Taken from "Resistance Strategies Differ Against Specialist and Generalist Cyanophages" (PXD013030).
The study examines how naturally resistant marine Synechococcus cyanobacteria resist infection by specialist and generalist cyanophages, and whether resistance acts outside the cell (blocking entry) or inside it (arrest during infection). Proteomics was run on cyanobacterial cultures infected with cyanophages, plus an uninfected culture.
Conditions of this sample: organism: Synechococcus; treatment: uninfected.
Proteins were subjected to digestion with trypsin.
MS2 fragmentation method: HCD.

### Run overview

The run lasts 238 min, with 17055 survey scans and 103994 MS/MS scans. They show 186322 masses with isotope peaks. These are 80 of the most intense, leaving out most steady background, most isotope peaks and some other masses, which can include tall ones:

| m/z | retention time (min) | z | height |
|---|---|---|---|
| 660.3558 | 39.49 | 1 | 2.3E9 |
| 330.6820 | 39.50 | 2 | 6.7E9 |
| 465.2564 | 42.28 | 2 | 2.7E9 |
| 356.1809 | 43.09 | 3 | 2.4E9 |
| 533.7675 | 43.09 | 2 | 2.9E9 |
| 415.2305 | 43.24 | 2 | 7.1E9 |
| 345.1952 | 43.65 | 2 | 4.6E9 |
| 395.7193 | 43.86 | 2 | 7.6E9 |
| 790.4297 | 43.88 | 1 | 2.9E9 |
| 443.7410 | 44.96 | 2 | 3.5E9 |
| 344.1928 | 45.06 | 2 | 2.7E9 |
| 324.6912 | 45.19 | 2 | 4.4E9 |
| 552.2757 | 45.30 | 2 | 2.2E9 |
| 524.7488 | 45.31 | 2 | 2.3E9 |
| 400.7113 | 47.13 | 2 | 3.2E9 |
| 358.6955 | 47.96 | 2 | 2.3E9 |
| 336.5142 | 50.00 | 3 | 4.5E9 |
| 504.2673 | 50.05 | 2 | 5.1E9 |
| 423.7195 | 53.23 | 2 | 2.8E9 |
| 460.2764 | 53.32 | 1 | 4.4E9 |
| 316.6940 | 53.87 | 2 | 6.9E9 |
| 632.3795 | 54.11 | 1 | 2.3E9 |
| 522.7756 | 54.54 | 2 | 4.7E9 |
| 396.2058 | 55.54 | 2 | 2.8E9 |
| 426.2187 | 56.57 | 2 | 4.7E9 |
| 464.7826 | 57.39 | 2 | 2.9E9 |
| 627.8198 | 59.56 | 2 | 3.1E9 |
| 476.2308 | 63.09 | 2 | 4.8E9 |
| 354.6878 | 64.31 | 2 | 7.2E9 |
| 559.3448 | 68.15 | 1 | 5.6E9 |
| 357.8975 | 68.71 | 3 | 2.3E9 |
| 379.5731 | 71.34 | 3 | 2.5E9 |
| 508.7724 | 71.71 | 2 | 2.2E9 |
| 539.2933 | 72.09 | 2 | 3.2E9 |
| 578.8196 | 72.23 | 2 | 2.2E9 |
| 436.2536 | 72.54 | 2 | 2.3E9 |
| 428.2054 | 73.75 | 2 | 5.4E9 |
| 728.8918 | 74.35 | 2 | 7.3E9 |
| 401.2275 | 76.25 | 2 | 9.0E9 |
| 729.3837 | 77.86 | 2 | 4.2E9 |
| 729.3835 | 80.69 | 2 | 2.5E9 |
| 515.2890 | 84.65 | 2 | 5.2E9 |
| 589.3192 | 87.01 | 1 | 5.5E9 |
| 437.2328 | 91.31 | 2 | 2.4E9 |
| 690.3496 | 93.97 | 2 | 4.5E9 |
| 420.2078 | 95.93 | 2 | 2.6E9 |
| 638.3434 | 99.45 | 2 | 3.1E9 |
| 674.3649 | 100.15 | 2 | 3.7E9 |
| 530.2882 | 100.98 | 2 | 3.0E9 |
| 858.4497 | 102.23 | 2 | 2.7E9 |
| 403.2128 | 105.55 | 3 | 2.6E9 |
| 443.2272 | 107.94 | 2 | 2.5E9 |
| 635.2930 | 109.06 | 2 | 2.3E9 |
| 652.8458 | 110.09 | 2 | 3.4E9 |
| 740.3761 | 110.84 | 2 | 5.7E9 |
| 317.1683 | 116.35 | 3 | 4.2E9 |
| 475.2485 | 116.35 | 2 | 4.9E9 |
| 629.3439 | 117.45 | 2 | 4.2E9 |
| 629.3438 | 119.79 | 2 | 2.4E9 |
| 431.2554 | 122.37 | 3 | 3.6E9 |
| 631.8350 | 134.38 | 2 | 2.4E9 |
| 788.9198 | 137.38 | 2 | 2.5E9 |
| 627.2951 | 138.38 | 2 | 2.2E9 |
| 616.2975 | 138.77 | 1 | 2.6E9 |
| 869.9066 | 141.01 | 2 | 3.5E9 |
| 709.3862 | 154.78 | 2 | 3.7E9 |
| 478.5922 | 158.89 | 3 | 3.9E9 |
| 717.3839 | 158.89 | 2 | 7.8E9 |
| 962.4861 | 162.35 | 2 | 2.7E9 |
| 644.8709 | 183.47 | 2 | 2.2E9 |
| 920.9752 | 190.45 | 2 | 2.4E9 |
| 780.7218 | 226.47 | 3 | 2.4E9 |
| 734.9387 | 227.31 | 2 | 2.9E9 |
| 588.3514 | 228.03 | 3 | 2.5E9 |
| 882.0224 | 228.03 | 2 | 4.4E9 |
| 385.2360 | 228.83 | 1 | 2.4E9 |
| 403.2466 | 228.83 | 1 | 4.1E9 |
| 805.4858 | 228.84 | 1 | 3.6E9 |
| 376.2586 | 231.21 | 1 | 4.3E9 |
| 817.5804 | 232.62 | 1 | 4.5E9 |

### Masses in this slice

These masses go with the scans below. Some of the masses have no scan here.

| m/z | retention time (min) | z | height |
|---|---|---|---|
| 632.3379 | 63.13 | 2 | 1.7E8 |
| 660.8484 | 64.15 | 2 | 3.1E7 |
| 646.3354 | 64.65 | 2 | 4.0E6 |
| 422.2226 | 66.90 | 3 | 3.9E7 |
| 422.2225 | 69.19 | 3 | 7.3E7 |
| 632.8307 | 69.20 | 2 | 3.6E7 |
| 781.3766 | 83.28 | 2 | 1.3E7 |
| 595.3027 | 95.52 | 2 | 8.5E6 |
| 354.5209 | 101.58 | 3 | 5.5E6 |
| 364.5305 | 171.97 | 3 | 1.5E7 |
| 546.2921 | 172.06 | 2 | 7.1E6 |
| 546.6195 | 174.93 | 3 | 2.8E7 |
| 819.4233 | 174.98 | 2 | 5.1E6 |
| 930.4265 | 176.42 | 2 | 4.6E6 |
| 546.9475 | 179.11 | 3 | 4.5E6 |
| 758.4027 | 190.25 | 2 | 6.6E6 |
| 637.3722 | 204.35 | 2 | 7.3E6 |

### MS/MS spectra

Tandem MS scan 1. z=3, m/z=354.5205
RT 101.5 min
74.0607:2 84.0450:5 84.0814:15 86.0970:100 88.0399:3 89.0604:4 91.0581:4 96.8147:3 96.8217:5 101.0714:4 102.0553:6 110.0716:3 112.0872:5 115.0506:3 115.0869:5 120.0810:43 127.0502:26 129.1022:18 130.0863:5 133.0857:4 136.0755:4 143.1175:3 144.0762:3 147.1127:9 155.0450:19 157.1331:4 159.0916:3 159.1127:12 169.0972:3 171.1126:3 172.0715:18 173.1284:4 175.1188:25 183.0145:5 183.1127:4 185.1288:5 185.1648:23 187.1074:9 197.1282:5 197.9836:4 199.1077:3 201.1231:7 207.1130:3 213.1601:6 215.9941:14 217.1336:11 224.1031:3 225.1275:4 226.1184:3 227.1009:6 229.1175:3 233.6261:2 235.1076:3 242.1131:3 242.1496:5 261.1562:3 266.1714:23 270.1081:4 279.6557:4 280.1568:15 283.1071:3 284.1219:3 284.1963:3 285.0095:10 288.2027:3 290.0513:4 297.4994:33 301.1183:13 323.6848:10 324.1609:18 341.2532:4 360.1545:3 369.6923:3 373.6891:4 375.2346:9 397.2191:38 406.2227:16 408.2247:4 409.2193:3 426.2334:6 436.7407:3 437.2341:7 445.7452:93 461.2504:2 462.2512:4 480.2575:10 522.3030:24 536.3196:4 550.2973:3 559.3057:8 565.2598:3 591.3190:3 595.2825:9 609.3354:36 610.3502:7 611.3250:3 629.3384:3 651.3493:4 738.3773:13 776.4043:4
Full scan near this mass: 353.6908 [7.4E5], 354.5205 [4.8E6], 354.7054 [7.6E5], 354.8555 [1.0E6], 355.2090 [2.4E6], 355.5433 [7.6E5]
Call: GNPFDSLRR
ID confidence: 0.98
Labelled peaks: {"y1": 175.1188, "y4++": 266.1714, "y5++": 323.6848, "y6++": 397.2191, "y7++": 445.7452, "y7+++": 297.4994, "b2": 172.0715, "y5-NH3": 629.3384, "y6-NH3": 776.4043, "y7-H2O++": 436.7407, "y7-NH3++": 437.2341, "b2-NH3": 155.0450, "a2": 144.0762, "int. PFD": 360.1545, "imm. L/I": 86.0970, "imm. D": 88.0399, "imm. R-NH3": 112.0872, "imm. F": 120.0810}

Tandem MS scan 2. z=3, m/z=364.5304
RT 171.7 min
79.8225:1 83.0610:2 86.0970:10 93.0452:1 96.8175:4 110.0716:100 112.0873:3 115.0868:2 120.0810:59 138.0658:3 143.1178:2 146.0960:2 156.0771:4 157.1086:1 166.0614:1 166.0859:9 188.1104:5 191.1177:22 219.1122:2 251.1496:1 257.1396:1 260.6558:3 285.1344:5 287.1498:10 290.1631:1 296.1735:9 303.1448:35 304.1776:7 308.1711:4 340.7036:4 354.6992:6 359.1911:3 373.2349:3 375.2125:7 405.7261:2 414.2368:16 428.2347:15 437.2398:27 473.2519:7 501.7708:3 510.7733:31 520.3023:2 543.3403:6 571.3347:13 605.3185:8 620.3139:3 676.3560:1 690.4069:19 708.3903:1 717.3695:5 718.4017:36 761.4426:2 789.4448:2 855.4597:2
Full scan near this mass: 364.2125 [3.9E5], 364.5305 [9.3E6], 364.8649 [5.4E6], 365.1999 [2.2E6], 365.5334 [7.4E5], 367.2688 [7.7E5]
Call: AFRPFGIHF
ID confidence: 0.99
Labelled peaks: {"y1": 166.0859, "y2": 303.1448, "y4": 473.2519, "y5": 620.3139, "y6": 717.3695, "y6++": 359.1911, "y7++": 437.2398, "y8++": 510.7733, "b2": 219.1122, "b3": 375.2125, "b3++": 188.1104, "b6": 676.3560, "b7": 789.4448, "y2-H2O": 285.1344, "a2": 191.1177, "a7": 761.4426, "int. IH": 251.1496, "int. FR": 304.1776, "int. GIH": 308.1711, "imm. L/I": 86.0970, "imm. H": 110.0716, "imm. R-NH3": 112.0873, "imm. F": 120.0810}

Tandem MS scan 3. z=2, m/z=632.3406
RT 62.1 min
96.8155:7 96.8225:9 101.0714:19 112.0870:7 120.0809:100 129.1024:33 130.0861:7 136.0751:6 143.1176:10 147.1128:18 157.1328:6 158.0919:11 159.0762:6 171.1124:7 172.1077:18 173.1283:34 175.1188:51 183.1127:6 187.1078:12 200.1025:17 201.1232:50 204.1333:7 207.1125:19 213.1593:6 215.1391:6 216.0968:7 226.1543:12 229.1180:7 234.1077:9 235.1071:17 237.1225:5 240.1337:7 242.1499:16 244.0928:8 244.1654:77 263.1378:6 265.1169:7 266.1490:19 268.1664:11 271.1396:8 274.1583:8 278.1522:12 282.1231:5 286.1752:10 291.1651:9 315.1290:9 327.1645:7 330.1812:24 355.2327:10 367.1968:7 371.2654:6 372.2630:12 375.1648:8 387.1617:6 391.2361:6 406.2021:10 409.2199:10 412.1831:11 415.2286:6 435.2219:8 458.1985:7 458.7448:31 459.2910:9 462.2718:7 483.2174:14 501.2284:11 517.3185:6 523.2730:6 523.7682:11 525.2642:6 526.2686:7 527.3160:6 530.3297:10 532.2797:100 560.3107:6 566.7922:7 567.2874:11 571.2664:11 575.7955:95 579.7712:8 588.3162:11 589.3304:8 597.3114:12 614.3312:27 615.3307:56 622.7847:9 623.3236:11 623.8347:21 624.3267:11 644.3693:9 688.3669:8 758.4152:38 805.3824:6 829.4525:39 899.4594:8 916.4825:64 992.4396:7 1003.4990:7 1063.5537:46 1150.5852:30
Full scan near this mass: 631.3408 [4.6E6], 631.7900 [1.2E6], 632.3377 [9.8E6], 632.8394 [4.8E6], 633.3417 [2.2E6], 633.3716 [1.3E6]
Call: ISFSANNASKPK
ID confidence: 0.99
Labelled peaks: {"y1": 147.1128, "y2": 244.1654, "y3": 372.2630, "y4": 459.2910, "y5": 530.3297, "y6": 644.3693, "y7": 758.4152, "y8": 829.4525, "y8++": 415.2286, "y9": 916.4825, "y9++": 458.7448, "y10": 1063.5537, "y10++": 532.2797, "y11": 1150.5852, "y11++": 575.7955, "b2": 201.1232, "b4": 435.2219, "b8": 805.3824, "y1-H2O": 129.1024, "y1-NH3": 130.0861, "y2-H2O": 226.1543, "y3-NH3": 355.2327, "y9-NH3": 899.4594, "y10-H2O++": 523.2730, "y10-NH3++": 523.7682, "y11-H2O++": 566.7922, "y11-NH3++": 567.2874, "b2-H2O": 183.1127, "b3-H2O": 330.1812, "a2": 173.1283, "int. SA": 159.0762, "int. SF-CO": 207.1125, "int. SF": 235.1071, "int. SANN": 387.1617, "imm. F": 120.0809}

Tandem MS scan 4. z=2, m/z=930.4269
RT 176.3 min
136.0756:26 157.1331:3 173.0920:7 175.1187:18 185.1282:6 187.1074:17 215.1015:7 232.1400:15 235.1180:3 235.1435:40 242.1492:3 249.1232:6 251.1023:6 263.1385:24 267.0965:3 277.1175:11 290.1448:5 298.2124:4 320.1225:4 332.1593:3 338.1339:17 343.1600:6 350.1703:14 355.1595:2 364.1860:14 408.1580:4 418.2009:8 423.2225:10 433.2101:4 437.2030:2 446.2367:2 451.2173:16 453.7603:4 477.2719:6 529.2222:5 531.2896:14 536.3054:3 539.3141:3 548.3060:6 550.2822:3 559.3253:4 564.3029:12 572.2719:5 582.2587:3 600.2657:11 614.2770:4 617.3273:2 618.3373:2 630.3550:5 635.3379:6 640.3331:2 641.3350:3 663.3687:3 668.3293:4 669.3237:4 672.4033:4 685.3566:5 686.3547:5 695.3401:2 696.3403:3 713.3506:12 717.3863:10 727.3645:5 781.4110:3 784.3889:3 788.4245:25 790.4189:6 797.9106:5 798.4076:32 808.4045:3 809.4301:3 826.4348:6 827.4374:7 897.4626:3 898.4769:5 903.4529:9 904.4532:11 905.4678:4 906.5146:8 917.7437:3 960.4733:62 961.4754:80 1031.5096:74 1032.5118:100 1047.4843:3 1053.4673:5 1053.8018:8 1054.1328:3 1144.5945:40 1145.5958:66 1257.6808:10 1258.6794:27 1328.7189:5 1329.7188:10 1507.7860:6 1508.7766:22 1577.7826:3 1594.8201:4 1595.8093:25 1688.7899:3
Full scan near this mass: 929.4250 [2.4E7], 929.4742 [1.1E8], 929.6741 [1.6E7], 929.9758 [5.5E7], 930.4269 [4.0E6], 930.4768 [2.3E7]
Call: not identified

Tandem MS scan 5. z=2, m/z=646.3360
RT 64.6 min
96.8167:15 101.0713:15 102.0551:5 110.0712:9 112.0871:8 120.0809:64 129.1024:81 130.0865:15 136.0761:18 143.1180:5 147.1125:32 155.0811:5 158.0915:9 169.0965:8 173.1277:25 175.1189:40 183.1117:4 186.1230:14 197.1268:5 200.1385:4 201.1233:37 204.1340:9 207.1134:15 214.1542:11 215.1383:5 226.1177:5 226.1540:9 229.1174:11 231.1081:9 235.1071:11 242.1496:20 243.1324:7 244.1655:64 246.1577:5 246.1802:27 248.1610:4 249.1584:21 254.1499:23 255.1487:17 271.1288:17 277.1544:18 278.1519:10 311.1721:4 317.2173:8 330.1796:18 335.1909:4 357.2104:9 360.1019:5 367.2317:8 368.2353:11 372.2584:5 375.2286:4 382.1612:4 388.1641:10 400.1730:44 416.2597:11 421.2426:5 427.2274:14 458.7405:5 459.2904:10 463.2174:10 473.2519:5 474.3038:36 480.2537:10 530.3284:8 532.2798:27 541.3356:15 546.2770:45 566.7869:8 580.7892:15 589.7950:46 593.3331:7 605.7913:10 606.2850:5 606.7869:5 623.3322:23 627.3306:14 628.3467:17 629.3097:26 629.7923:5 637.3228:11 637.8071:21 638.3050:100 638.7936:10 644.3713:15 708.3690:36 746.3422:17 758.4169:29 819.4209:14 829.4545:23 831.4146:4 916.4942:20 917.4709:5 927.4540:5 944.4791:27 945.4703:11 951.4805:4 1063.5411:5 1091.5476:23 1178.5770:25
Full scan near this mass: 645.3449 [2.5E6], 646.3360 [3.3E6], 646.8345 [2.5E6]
Call: no confident match

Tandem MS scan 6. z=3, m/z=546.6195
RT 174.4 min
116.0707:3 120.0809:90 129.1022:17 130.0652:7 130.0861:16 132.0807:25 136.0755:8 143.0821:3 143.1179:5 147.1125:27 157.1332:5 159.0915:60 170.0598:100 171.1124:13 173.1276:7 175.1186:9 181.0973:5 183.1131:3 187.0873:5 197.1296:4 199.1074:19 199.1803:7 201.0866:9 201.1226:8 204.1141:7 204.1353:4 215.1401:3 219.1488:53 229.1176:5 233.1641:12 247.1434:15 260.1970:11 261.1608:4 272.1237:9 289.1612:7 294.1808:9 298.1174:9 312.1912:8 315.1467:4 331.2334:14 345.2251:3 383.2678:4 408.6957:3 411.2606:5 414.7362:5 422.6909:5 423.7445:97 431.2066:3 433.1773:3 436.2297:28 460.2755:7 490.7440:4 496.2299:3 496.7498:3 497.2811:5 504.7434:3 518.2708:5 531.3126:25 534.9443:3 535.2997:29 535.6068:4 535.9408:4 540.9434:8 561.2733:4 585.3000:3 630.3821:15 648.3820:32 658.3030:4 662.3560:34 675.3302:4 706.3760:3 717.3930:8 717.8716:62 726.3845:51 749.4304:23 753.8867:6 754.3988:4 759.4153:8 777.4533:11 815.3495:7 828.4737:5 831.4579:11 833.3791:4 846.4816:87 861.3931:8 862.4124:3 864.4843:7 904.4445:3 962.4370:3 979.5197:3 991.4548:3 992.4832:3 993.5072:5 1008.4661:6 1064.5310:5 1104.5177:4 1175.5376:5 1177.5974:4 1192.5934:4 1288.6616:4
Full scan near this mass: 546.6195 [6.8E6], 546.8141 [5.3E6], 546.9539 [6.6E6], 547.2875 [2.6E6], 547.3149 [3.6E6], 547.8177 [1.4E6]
Call: WQNRFEFVAEAIK
ID confidence: 0.99
Labelled peaks: {"y1": 147.1125, "y2": 260.1970, "y3": 331.2334, "y4": 460.2755, "y5": 531.3126, "y6": 630.3821, "y7": 777.4533, "y11++": 662.3560, "y12++": 726.3845, "b2": 315.1467, "b6": 861.3931, "b6++": 431.2066, "b7": 1008.4661, "b7++": 504.7434, "y1-H2O": 129.1022, "y1-NH3": 130.0861, "y12-NH3++": 717.8716, "b2-NH3": 298.1174, "b6-NH3++": 422.6909, "b7-NH3++": 496.2299, "parent-NH3+++": 540.9434, "int. AEA": 272.1237, "imm. F": 120.0809, "imm. W": 159.0915}

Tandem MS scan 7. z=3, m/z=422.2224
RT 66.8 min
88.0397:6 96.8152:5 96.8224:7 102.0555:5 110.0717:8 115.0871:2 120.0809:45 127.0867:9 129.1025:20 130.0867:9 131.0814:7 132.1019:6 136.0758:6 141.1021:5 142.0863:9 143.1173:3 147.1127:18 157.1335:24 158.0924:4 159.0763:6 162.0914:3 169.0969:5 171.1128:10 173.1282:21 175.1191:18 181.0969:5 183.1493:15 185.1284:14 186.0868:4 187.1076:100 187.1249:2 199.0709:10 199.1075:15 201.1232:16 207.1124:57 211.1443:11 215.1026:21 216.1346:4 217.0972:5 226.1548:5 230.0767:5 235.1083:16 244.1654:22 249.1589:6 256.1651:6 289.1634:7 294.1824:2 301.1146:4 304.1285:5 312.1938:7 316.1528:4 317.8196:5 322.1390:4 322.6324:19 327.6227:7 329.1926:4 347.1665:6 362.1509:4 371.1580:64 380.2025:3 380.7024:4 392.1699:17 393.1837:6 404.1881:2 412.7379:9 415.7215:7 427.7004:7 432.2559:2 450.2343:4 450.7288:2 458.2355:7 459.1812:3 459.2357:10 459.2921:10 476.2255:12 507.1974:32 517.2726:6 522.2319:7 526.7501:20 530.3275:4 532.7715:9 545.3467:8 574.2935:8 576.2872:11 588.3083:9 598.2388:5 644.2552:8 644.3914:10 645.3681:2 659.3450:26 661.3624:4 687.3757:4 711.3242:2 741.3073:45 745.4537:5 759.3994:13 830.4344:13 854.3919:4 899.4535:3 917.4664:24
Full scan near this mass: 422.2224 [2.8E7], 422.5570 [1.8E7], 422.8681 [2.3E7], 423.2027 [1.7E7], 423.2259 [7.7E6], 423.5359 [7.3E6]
Against scan 3, the neutral mass is about 0.98 Da heavier. Recurring here: scan 3's b2, y1, y2, y4 and y5. Shifted by that mass, divided by the ion's charge: that scan's y7 to 759.3994, y8 to 830.4344, y8++ to 415.7215, y9 to 917.4664, y9++ to 459.2357.
Call: ISFSAN(+0.98)NASKPK
ID confidence: 0.55
Alternatives: ISFSANN(+0.98)ASKPK (confidence 0.45)
Too few site-determining ions to place the modification firmly.
Labelled peaks, taking the likeliest candidate: {"y1": 147.1127, "y2": 244.1654, "y4": 459.2921, "y5": 530.3275, "y7": 759.3994, "y7++": 380.2025, "y8": 830.4344, "y8++": 415.7215, "y9": 917.4664, "y9++": 459.2357, "y10++": 532.7715, "y11++": 576.2872, "b2": 201.1232, "y1-H2O": 129.1025, "y1-NH3": 130.0867, "y2-H2O": 226.1548, "y9-H2O": 899.4535, "y9-H2O++": 450.2343, "y9-NH3++": 450.7288, "a2": 173.1282, "int. AN(+0.98)N": 301.1146, "int. SFS-H2O": 304.1285, "int. SFS": 322.1390, "imm. F": 120.0809}

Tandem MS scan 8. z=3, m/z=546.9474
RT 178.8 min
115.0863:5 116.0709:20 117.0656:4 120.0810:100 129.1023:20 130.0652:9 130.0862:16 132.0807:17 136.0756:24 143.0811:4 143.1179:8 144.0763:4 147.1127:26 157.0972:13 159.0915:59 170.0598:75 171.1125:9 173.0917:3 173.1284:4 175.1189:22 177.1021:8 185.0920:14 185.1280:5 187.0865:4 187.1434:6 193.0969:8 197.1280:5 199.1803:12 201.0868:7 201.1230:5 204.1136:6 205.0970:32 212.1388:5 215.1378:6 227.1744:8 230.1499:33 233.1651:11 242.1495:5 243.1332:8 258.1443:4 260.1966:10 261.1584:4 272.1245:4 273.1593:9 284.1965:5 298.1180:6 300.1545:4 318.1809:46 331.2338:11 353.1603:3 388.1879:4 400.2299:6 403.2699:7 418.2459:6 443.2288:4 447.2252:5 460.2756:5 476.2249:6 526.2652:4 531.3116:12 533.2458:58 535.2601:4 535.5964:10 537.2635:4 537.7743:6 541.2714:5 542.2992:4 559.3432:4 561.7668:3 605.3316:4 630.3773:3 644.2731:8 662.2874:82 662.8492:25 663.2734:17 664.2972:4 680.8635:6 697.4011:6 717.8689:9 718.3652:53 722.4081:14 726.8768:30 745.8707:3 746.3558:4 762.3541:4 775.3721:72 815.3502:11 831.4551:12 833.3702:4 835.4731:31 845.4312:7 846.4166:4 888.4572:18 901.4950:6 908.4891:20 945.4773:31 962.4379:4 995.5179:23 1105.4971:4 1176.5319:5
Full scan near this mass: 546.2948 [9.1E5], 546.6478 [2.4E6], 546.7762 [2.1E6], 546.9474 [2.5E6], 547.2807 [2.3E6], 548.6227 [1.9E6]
Compared with scan 6, the neutral mass is about 0.98 Da heavier. Shared peaks include that scan's y1, y2, y3, y4, y5 and y6. Shifted by that mass, divided by the ion's charge: that scan's y11++ to 662.8492, y12++ to 726.8768.
Call: WQN(+0.98)RFEFVAEAIK
ID confidence: 0.98
Labelled peaks: {"y1": 147.1127, "y2": 260.1966, "y3": 331.2338, "y4": 460.2756, "y5": 531.3116, "y6": 630.3773, "y10++": 605.3316, "y11++": 662.8492, "y12++": 726.8768, "y1-H2O": 129.1023, "y1-NH3": 130.0862, "y12-H2O++": 717.8689, "y12-NH3++": 718.3652, "b2-NH3": 298.1180, "parent-NH3+++": 541.2714, "int. AEA": 272.1245, "int. VAE": 300.1545, "int. FVA": 318.1809, "int. EFVA": 447.2252, "imm. F": 120.0810, "imm. W": 159.0915}

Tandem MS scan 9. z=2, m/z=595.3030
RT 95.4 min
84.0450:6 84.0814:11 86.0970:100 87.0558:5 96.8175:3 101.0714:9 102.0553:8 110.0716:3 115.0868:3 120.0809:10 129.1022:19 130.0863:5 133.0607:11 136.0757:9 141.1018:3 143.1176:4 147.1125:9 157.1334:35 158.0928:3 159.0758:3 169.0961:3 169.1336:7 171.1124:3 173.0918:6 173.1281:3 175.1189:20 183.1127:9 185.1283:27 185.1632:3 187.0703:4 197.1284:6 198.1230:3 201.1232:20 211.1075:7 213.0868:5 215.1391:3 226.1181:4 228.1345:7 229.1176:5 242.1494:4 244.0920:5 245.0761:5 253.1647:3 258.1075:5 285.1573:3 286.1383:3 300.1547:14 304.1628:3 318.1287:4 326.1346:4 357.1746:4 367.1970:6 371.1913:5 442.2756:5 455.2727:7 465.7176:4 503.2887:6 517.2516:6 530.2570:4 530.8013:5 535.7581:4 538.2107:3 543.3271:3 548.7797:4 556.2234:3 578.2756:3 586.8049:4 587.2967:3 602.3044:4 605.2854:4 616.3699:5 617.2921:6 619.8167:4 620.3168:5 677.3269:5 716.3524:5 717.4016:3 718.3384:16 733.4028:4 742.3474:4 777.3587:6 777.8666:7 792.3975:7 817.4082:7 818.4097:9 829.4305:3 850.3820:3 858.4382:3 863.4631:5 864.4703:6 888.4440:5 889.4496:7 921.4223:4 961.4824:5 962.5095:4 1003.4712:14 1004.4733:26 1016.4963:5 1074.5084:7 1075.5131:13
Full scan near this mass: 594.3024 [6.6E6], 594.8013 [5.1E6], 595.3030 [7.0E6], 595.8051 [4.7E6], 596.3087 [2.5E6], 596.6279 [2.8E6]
Call: IADAVTSYGYK selected as M+2
ID confidence: 0.99
Labelled peaks: {"y1": 147.1125, "y3": 367.1970, "y4": 530.2570, "y5": 617.2921, "y6": 718.3384, "y7": 817.4082, "y8": 888.4440, "y9": 1003.4712, "y10": 1074.5084, "b2": 185.1283, "b3": 300.1547, "b4": 371.1913, "y1-H2O": 129.1022, "y1-NH3": 130.0863, "a2": 157.1334, "int. ADA": 258.1075, "int. DAV": 286.1383, "int. ADAV": 357.1746, "imm. K-NH3": 84.0814, "imm. L/I": 86.0970, "imm. Y": 136.0757, "y7 M+1": 818.4097, "y8 M+1": 889.4496, "y9 M+1": 1004.4733, "y10 M+1": 1075.5131}

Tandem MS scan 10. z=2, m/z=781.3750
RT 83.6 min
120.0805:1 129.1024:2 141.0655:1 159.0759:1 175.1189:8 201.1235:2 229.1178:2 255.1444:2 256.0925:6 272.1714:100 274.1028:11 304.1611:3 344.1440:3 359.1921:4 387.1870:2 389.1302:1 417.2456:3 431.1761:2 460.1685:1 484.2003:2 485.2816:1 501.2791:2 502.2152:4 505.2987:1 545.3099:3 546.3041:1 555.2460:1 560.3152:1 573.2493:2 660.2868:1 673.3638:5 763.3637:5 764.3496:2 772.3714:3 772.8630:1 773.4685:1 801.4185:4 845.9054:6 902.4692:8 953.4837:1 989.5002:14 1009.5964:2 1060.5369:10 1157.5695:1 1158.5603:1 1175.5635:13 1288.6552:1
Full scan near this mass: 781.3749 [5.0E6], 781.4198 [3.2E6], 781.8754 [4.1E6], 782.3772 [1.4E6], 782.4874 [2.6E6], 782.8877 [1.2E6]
Call: ASDLDASTQQQLER
ID confidence: 0.99
Labelled peaks: {"y1": 175.1189, "y2": 304.1611, "y3": 417.2456, "y5": 673.3638, "y6": 801.4185, "y7": 902.4692, "y8": 989.5002, "y9": 1060.5369, "y10": 1175.5635, "y11": 1288.6552, "b2": 159.0759, "b3": 274.1028, "b4": 387.1870, "b5": 502.2152, "b6": 573.2493, "b7": 660.2868, "b2-H2O": 141.0655, "b3-H2O": 256.0925, "b5-H2O": 484.2003, "b6-H2O": 555.2460, "a4": 359.1921, "parent-H2O++": 772.3714, "parent-NH3++": 772.8630, "int. DL-CO": 201.1235, "int. DL": 229.1178, "int. DLD": 344.1440, "int. SDLD": 431.1761}

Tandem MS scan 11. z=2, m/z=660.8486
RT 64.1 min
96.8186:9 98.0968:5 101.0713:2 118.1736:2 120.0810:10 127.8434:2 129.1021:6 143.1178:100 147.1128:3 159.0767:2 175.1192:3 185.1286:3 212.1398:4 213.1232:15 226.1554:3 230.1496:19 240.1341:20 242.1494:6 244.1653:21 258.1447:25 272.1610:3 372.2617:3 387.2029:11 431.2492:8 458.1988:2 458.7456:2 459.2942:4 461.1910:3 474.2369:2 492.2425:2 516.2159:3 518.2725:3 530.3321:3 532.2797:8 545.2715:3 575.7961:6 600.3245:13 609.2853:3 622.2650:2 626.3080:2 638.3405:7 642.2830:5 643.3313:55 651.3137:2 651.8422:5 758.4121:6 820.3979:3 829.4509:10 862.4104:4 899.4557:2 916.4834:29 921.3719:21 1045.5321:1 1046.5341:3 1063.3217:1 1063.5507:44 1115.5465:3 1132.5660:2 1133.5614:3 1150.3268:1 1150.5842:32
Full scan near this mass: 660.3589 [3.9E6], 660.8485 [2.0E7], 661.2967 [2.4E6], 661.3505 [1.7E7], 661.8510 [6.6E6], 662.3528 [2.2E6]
Relative to scan 3, this peptide measures about 57.02 Da heavier. Shared peaks include scan 3's y7, y8, y9, y9++, y10, y10++, y11 and y11++. Shifted by that mass: that scan's b2 to 258.1447, b4 to 492.2425, b8 to 862.4104.
Call: (+57.02)-ISFSANNASKPK
ID confidence: 0.70
Alternatives: other (confidence 0.30)
Labelled peaks: {"y1": 147.1128, "y2": 244.1653, "y3": 372.2617, "y4": 459.2942, "y5": 530.3321, "y7": 758.4121, "y8": 829.4509, "y9": 916.4834, "y9++": 458.7456, "y10": 1063.5507, "y10++": 532.2797, "y11": 1150.5842, "y11++": 575.7961, "b2": 258.1447, "b4": 492.2425, "b8": 862.4104, "y1-H2O": 129.1021, "y2-H2O": 226.1554, "y9-NH3": 899.4557, "y10-H2O": 1045.5321, "y10-NH3": 1046.5341, "y11-H2O": 1132.5660, "y11-NH3": 1133.5614, "b2-H2O": 240.1341, "b3-H2O": 387.2029, "b4-H2O": 474.2369, "b5-H2O": 545.2715, "a1": 143.1178, "a2": 230.1496, "parent-H2O++": 651.8422, "int. SA": 159.0767, "imm. F": 120.0810}

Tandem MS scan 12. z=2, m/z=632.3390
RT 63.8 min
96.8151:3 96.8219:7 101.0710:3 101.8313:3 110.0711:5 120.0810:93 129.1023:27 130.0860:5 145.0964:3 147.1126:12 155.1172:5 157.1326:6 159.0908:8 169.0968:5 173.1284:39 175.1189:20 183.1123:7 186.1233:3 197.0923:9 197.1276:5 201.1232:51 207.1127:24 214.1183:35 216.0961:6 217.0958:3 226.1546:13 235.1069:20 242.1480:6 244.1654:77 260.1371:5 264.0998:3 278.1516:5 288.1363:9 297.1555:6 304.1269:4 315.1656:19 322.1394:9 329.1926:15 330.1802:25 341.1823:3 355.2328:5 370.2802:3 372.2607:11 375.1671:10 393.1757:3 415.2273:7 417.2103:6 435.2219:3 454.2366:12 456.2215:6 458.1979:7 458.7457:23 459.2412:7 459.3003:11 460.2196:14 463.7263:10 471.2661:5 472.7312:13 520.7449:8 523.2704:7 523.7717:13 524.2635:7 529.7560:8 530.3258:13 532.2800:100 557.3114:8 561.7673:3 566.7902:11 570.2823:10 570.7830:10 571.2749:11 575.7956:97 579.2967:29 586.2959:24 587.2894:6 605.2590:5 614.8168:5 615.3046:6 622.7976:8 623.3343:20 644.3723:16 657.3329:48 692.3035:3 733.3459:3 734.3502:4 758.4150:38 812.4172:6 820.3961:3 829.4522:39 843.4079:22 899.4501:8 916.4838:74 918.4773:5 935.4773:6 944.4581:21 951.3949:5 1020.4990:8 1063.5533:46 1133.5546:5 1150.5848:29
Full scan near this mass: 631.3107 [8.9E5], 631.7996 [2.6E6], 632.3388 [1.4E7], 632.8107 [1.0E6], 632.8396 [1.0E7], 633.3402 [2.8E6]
Same precursor as scan 3, but 2 min later. Recurring here: scan 3's y8, y8++, y9, y9++, y10, y10++, y11 and y11++.
Call: ISFSANNASKPK
ID confidence: 0.99
Labelled peaks: {"y1": 147.1126, "y2": 244.1654, "y3": 372.2607, "y5": 530.3258, "y6": 644.3723, "y7": 758.4150, "y8": 829.4522, "y8++": 415.2273, "y9": 916.4838, "y9++": 458.7457, "y10": 1063.5533, "y10++": 532.2800, "y11": 1150.5848, "y11++": 575.7956, "b2": 201.1232, "b4": 435.2219, "b7": 734.3502, "y1-H2O": 129.1023, "y1-NH3": 130.0860, "y2-H2O": 226.1546, "y3-NH3": 355.2328, "y9-NH3": 899.4501, "y10-H2O++": 523.2704, "y10-NH3++": 523.7717, "y11-NH3": 1133.5546, "y11-H2O++": 566.7902, "b2-H2O": 183.1123, "b3-H2O": 330.1802, "b4-H2O": 417.2103, "a2": 173.1284, "parent-H2O++": 623.3343, "int. SF-CO": 207.1127, "int. SF-H2O": 217.0958, "int. SF": 235.1069, "int. SFS-H2O": 304.1269, "int. SFS": 322.1394, "int. SFSA": 393.1757, "imm. F": 120.0810}

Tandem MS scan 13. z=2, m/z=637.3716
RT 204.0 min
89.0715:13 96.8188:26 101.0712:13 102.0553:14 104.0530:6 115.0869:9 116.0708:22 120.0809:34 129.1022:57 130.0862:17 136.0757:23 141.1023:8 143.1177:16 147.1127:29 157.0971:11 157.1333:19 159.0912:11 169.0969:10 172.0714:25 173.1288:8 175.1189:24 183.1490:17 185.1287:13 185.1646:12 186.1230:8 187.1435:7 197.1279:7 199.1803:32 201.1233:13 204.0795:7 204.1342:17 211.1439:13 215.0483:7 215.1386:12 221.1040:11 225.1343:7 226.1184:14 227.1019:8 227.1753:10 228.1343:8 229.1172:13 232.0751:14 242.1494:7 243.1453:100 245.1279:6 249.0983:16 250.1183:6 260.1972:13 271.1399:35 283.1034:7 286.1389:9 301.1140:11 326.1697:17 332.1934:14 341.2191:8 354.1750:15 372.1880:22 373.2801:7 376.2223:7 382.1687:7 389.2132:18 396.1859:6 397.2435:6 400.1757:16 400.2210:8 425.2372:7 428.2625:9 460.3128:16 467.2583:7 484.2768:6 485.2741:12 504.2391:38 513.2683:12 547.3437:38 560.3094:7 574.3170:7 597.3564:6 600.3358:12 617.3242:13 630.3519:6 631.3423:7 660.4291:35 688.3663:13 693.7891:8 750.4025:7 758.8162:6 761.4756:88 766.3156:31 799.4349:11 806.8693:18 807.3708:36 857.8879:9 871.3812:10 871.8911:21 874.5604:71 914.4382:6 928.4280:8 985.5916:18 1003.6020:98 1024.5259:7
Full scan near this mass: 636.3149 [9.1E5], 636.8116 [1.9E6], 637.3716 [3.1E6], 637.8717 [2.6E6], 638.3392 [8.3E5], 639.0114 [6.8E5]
Call: GGGVELTLSSLLK
ID confidence: 0.99
Labelled peaks: {"y1": 147.1127, "y2": 260.1972, "y3": 373.2801, "y4": 460.3128, "y5": 547.3437, "y6": 660.4291, "y7": 761.4756, "y8": 874.5604, "y9": 1003.6020, "b3": 172.0714, "b4": 271.1399, "b6": 513.2683, "y1-H2O": 129.1022, "y1-NH3": 130.0862, "y9-H2O": 985.5916, "b5-H2O": 382.1687, "a4": 243.1453, "a6": 485.2741, "int. GVE": 286.1389, "imm. E": 102.0553}

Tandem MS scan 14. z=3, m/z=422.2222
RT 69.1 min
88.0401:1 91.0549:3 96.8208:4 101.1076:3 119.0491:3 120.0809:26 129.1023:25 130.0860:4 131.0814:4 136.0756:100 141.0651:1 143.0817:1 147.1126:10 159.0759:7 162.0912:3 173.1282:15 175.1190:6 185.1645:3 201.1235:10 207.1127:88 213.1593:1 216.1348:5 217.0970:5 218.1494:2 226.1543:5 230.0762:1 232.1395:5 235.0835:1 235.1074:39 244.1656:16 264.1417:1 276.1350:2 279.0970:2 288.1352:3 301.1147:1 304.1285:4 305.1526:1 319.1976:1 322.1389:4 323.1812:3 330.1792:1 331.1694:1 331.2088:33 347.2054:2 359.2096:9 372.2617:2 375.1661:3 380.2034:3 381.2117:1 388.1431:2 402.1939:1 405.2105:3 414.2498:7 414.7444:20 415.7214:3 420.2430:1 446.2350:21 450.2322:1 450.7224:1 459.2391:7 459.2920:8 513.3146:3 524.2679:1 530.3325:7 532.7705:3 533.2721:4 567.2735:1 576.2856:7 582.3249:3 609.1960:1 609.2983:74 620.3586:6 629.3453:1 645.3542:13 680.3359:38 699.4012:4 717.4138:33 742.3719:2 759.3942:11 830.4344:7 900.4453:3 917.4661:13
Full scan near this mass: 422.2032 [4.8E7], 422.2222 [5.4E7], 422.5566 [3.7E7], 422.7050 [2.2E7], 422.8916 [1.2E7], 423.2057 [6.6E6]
Against scan 3, the neutral mass is about 0.98 Da heavier. Recurring here: scan 3's b2, y1, y2, y3, y4 and y5. Shifted by that mass, divided by the ion's charge: scan 3's y6 to 645.3542, y7 to 759.3942, y8 to 830.4344, y8++ to 415.7214, y9 to 917.4661.
Call: ISFSANN(+0.98)ASKPK
ID confidence: 0.99
Labelled peaks: {"y1": 147.1126, "y2": 244.1656, "y3": 372.2617, "y4": 459.2920, "y5": 530.3325, "y6": 645.3542, "y6++": 323.1812, "y7": 759.3942, "y7++": 380.2034, "y8": 830.4344, "y8++": 415.7214, "y9": 917.4661, "y9++": 459.2391, "y10++": 532.7705, "y11++": 576.2856, "b2": 201.1235, "y1-H2O": 129.1023, "y1-NH3": 130.0860, "y2-H2O": 226.1543, "y7-NH3": 742.3719, "y9-NH3": 900.4453, "y9-H2O++": 450.2322, "y9-NH3++": 450.7224, "b3-H2O": 330.1792, "a2": 173.1282, "int. ANN(+0.98)": 301.1147, "int. SFS-H2O": 304.1285, "int. SFS": 322.1389, "int. SANN(+0.98)": 388.1431, "imm. K": 101.1076, "imm. F": 120.0809, "y10++ M+1": 533.2721}

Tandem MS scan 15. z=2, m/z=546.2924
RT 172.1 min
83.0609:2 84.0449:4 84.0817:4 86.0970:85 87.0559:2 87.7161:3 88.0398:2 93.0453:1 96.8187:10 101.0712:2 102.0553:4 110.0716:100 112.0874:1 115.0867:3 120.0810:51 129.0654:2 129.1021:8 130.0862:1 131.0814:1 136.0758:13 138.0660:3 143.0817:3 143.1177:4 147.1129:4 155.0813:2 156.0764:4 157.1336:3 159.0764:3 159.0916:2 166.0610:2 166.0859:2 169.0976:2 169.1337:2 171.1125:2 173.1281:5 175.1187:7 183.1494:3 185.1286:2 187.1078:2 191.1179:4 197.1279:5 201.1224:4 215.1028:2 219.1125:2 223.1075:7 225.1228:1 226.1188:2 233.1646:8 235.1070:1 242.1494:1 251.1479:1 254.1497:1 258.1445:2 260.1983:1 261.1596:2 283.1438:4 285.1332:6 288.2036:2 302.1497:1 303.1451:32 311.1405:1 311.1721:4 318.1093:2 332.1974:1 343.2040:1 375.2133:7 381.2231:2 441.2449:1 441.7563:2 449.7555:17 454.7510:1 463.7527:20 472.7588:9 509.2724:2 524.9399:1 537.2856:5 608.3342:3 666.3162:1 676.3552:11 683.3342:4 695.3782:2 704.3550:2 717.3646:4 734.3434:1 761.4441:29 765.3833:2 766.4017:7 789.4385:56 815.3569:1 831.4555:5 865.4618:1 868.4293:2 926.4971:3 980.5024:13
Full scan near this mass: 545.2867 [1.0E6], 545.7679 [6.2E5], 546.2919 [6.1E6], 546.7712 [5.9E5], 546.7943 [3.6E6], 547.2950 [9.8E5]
The same neutral mass as scan 2, at another charge and at about the same time. Recurring here: scan 2's b2, b3, b6, b7, y1, y2 and y6.
Call: AFRPFGIHF
ID confidence: 0.90
Labelled peaks: {"y1": 166.0859, "y2": 303.1451, "y6": 717.3646, "b2": 219.1125, "b3": 375.2133, "b6": 676.3552, "b7": 789.4385, "b8": 926.4971, "b8++": 463.7527, "y2-H2O": 285.1332, "b8-H2O++": 454.7510, "a2": 191.1179, "a7": 761.4441, "parent-H2O++": 537.2856, "int. GI-CO": 143.1177, "int. GI": 171.1125, "int. IH": 251.1479, "int. PFG": 302.1497, "imm. L/I": 86.0970, "imm. H": 110.0716, "imm. R-NH3": 112.0874, "imm. F": 120.0810}

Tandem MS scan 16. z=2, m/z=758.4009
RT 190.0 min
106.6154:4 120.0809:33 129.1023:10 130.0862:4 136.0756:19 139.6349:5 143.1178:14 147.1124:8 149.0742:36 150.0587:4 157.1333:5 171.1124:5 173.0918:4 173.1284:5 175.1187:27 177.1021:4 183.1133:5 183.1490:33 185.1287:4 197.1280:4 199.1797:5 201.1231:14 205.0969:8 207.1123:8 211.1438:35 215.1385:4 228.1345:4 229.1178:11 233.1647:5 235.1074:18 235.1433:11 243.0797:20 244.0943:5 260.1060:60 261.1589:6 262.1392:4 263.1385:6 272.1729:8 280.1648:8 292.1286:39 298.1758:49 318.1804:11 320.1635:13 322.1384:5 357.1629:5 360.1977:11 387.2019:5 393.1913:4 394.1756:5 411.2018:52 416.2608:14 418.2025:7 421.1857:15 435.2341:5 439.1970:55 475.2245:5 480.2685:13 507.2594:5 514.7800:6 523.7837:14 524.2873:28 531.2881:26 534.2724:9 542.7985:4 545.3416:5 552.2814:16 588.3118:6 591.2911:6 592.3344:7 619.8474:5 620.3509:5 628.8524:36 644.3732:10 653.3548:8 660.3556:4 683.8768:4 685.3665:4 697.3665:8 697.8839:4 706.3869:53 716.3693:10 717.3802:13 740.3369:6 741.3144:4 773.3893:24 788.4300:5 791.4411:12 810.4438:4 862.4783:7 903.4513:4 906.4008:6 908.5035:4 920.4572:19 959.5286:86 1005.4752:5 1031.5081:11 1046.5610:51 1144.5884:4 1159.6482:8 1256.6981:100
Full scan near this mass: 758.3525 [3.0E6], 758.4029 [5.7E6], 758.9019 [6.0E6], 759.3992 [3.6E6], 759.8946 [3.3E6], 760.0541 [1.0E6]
Call: MQPLSPAFIDQLR
ID confidence: 0.99
Labelled peaks: {"y1": 175.1187, "y3": 416.2608, "y4": 531.2881, "y5": 644.3732, "y6": 791.4411, "y7": 862.4783, "y8": 959.5286, "y8++": 480.2685, "y9": 1046.5610, "y9++": 523.7837, "y10": 1159.6482, "y11": 1256.6981, "y11++": 628.8524, "b2": 260.1060, "b3": 357.1629, "y9-H2O++": 514.7800, "y11-H2O++": 619.8474, "y12-H2O++": 683.8768, "b2-NH3": 243.0797, "int. PLS-H2O": 280.1648, "int. PLS": 298.1758, "imm. F": 120.0809, "y11-H2O++ M+1": 620.3509}

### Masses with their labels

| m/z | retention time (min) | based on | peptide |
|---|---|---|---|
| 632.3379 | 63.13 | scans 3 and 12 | ISFSANNASKPK |
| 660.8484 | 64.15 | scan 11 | (+57.02)-ISFSANNASKPK (uncertain) |
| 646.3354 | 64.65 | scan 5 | unknown |
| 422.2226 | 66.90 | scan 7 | ISFSAN(+0.98)NASKPK (site uncertain) |
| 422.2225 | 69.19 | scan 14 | ISFSANN(+0.98)ASKPK |
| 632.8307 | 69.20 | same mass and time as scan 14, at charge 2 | ISFSANN(+0.98)ASKPK |
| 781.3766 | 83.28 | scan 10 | ASDLDASTQQQLER |
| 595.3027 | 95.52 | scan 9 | IADAVTSYGYK selected as M+2 |
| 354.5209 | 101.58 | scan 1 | GNPFDSLRR |
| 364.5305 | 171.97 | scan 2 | AFRPFGIHF |
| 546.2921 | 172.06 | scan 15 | AFRPFGIHF |
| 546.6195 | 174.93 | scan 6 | WQNRFEFVAEAIK |
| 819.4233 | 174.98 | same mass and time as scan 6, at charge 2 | WQNRFEFVAEAIK |
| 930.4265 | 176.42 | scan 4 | unknown |
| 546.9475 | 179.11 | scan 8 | WQN(+0.98)RFEFVAEAIK |
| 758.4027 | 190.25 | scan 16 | MQPLSPAFIDQLR |
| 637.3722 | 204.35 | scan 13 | GGGVELTLSSLLK |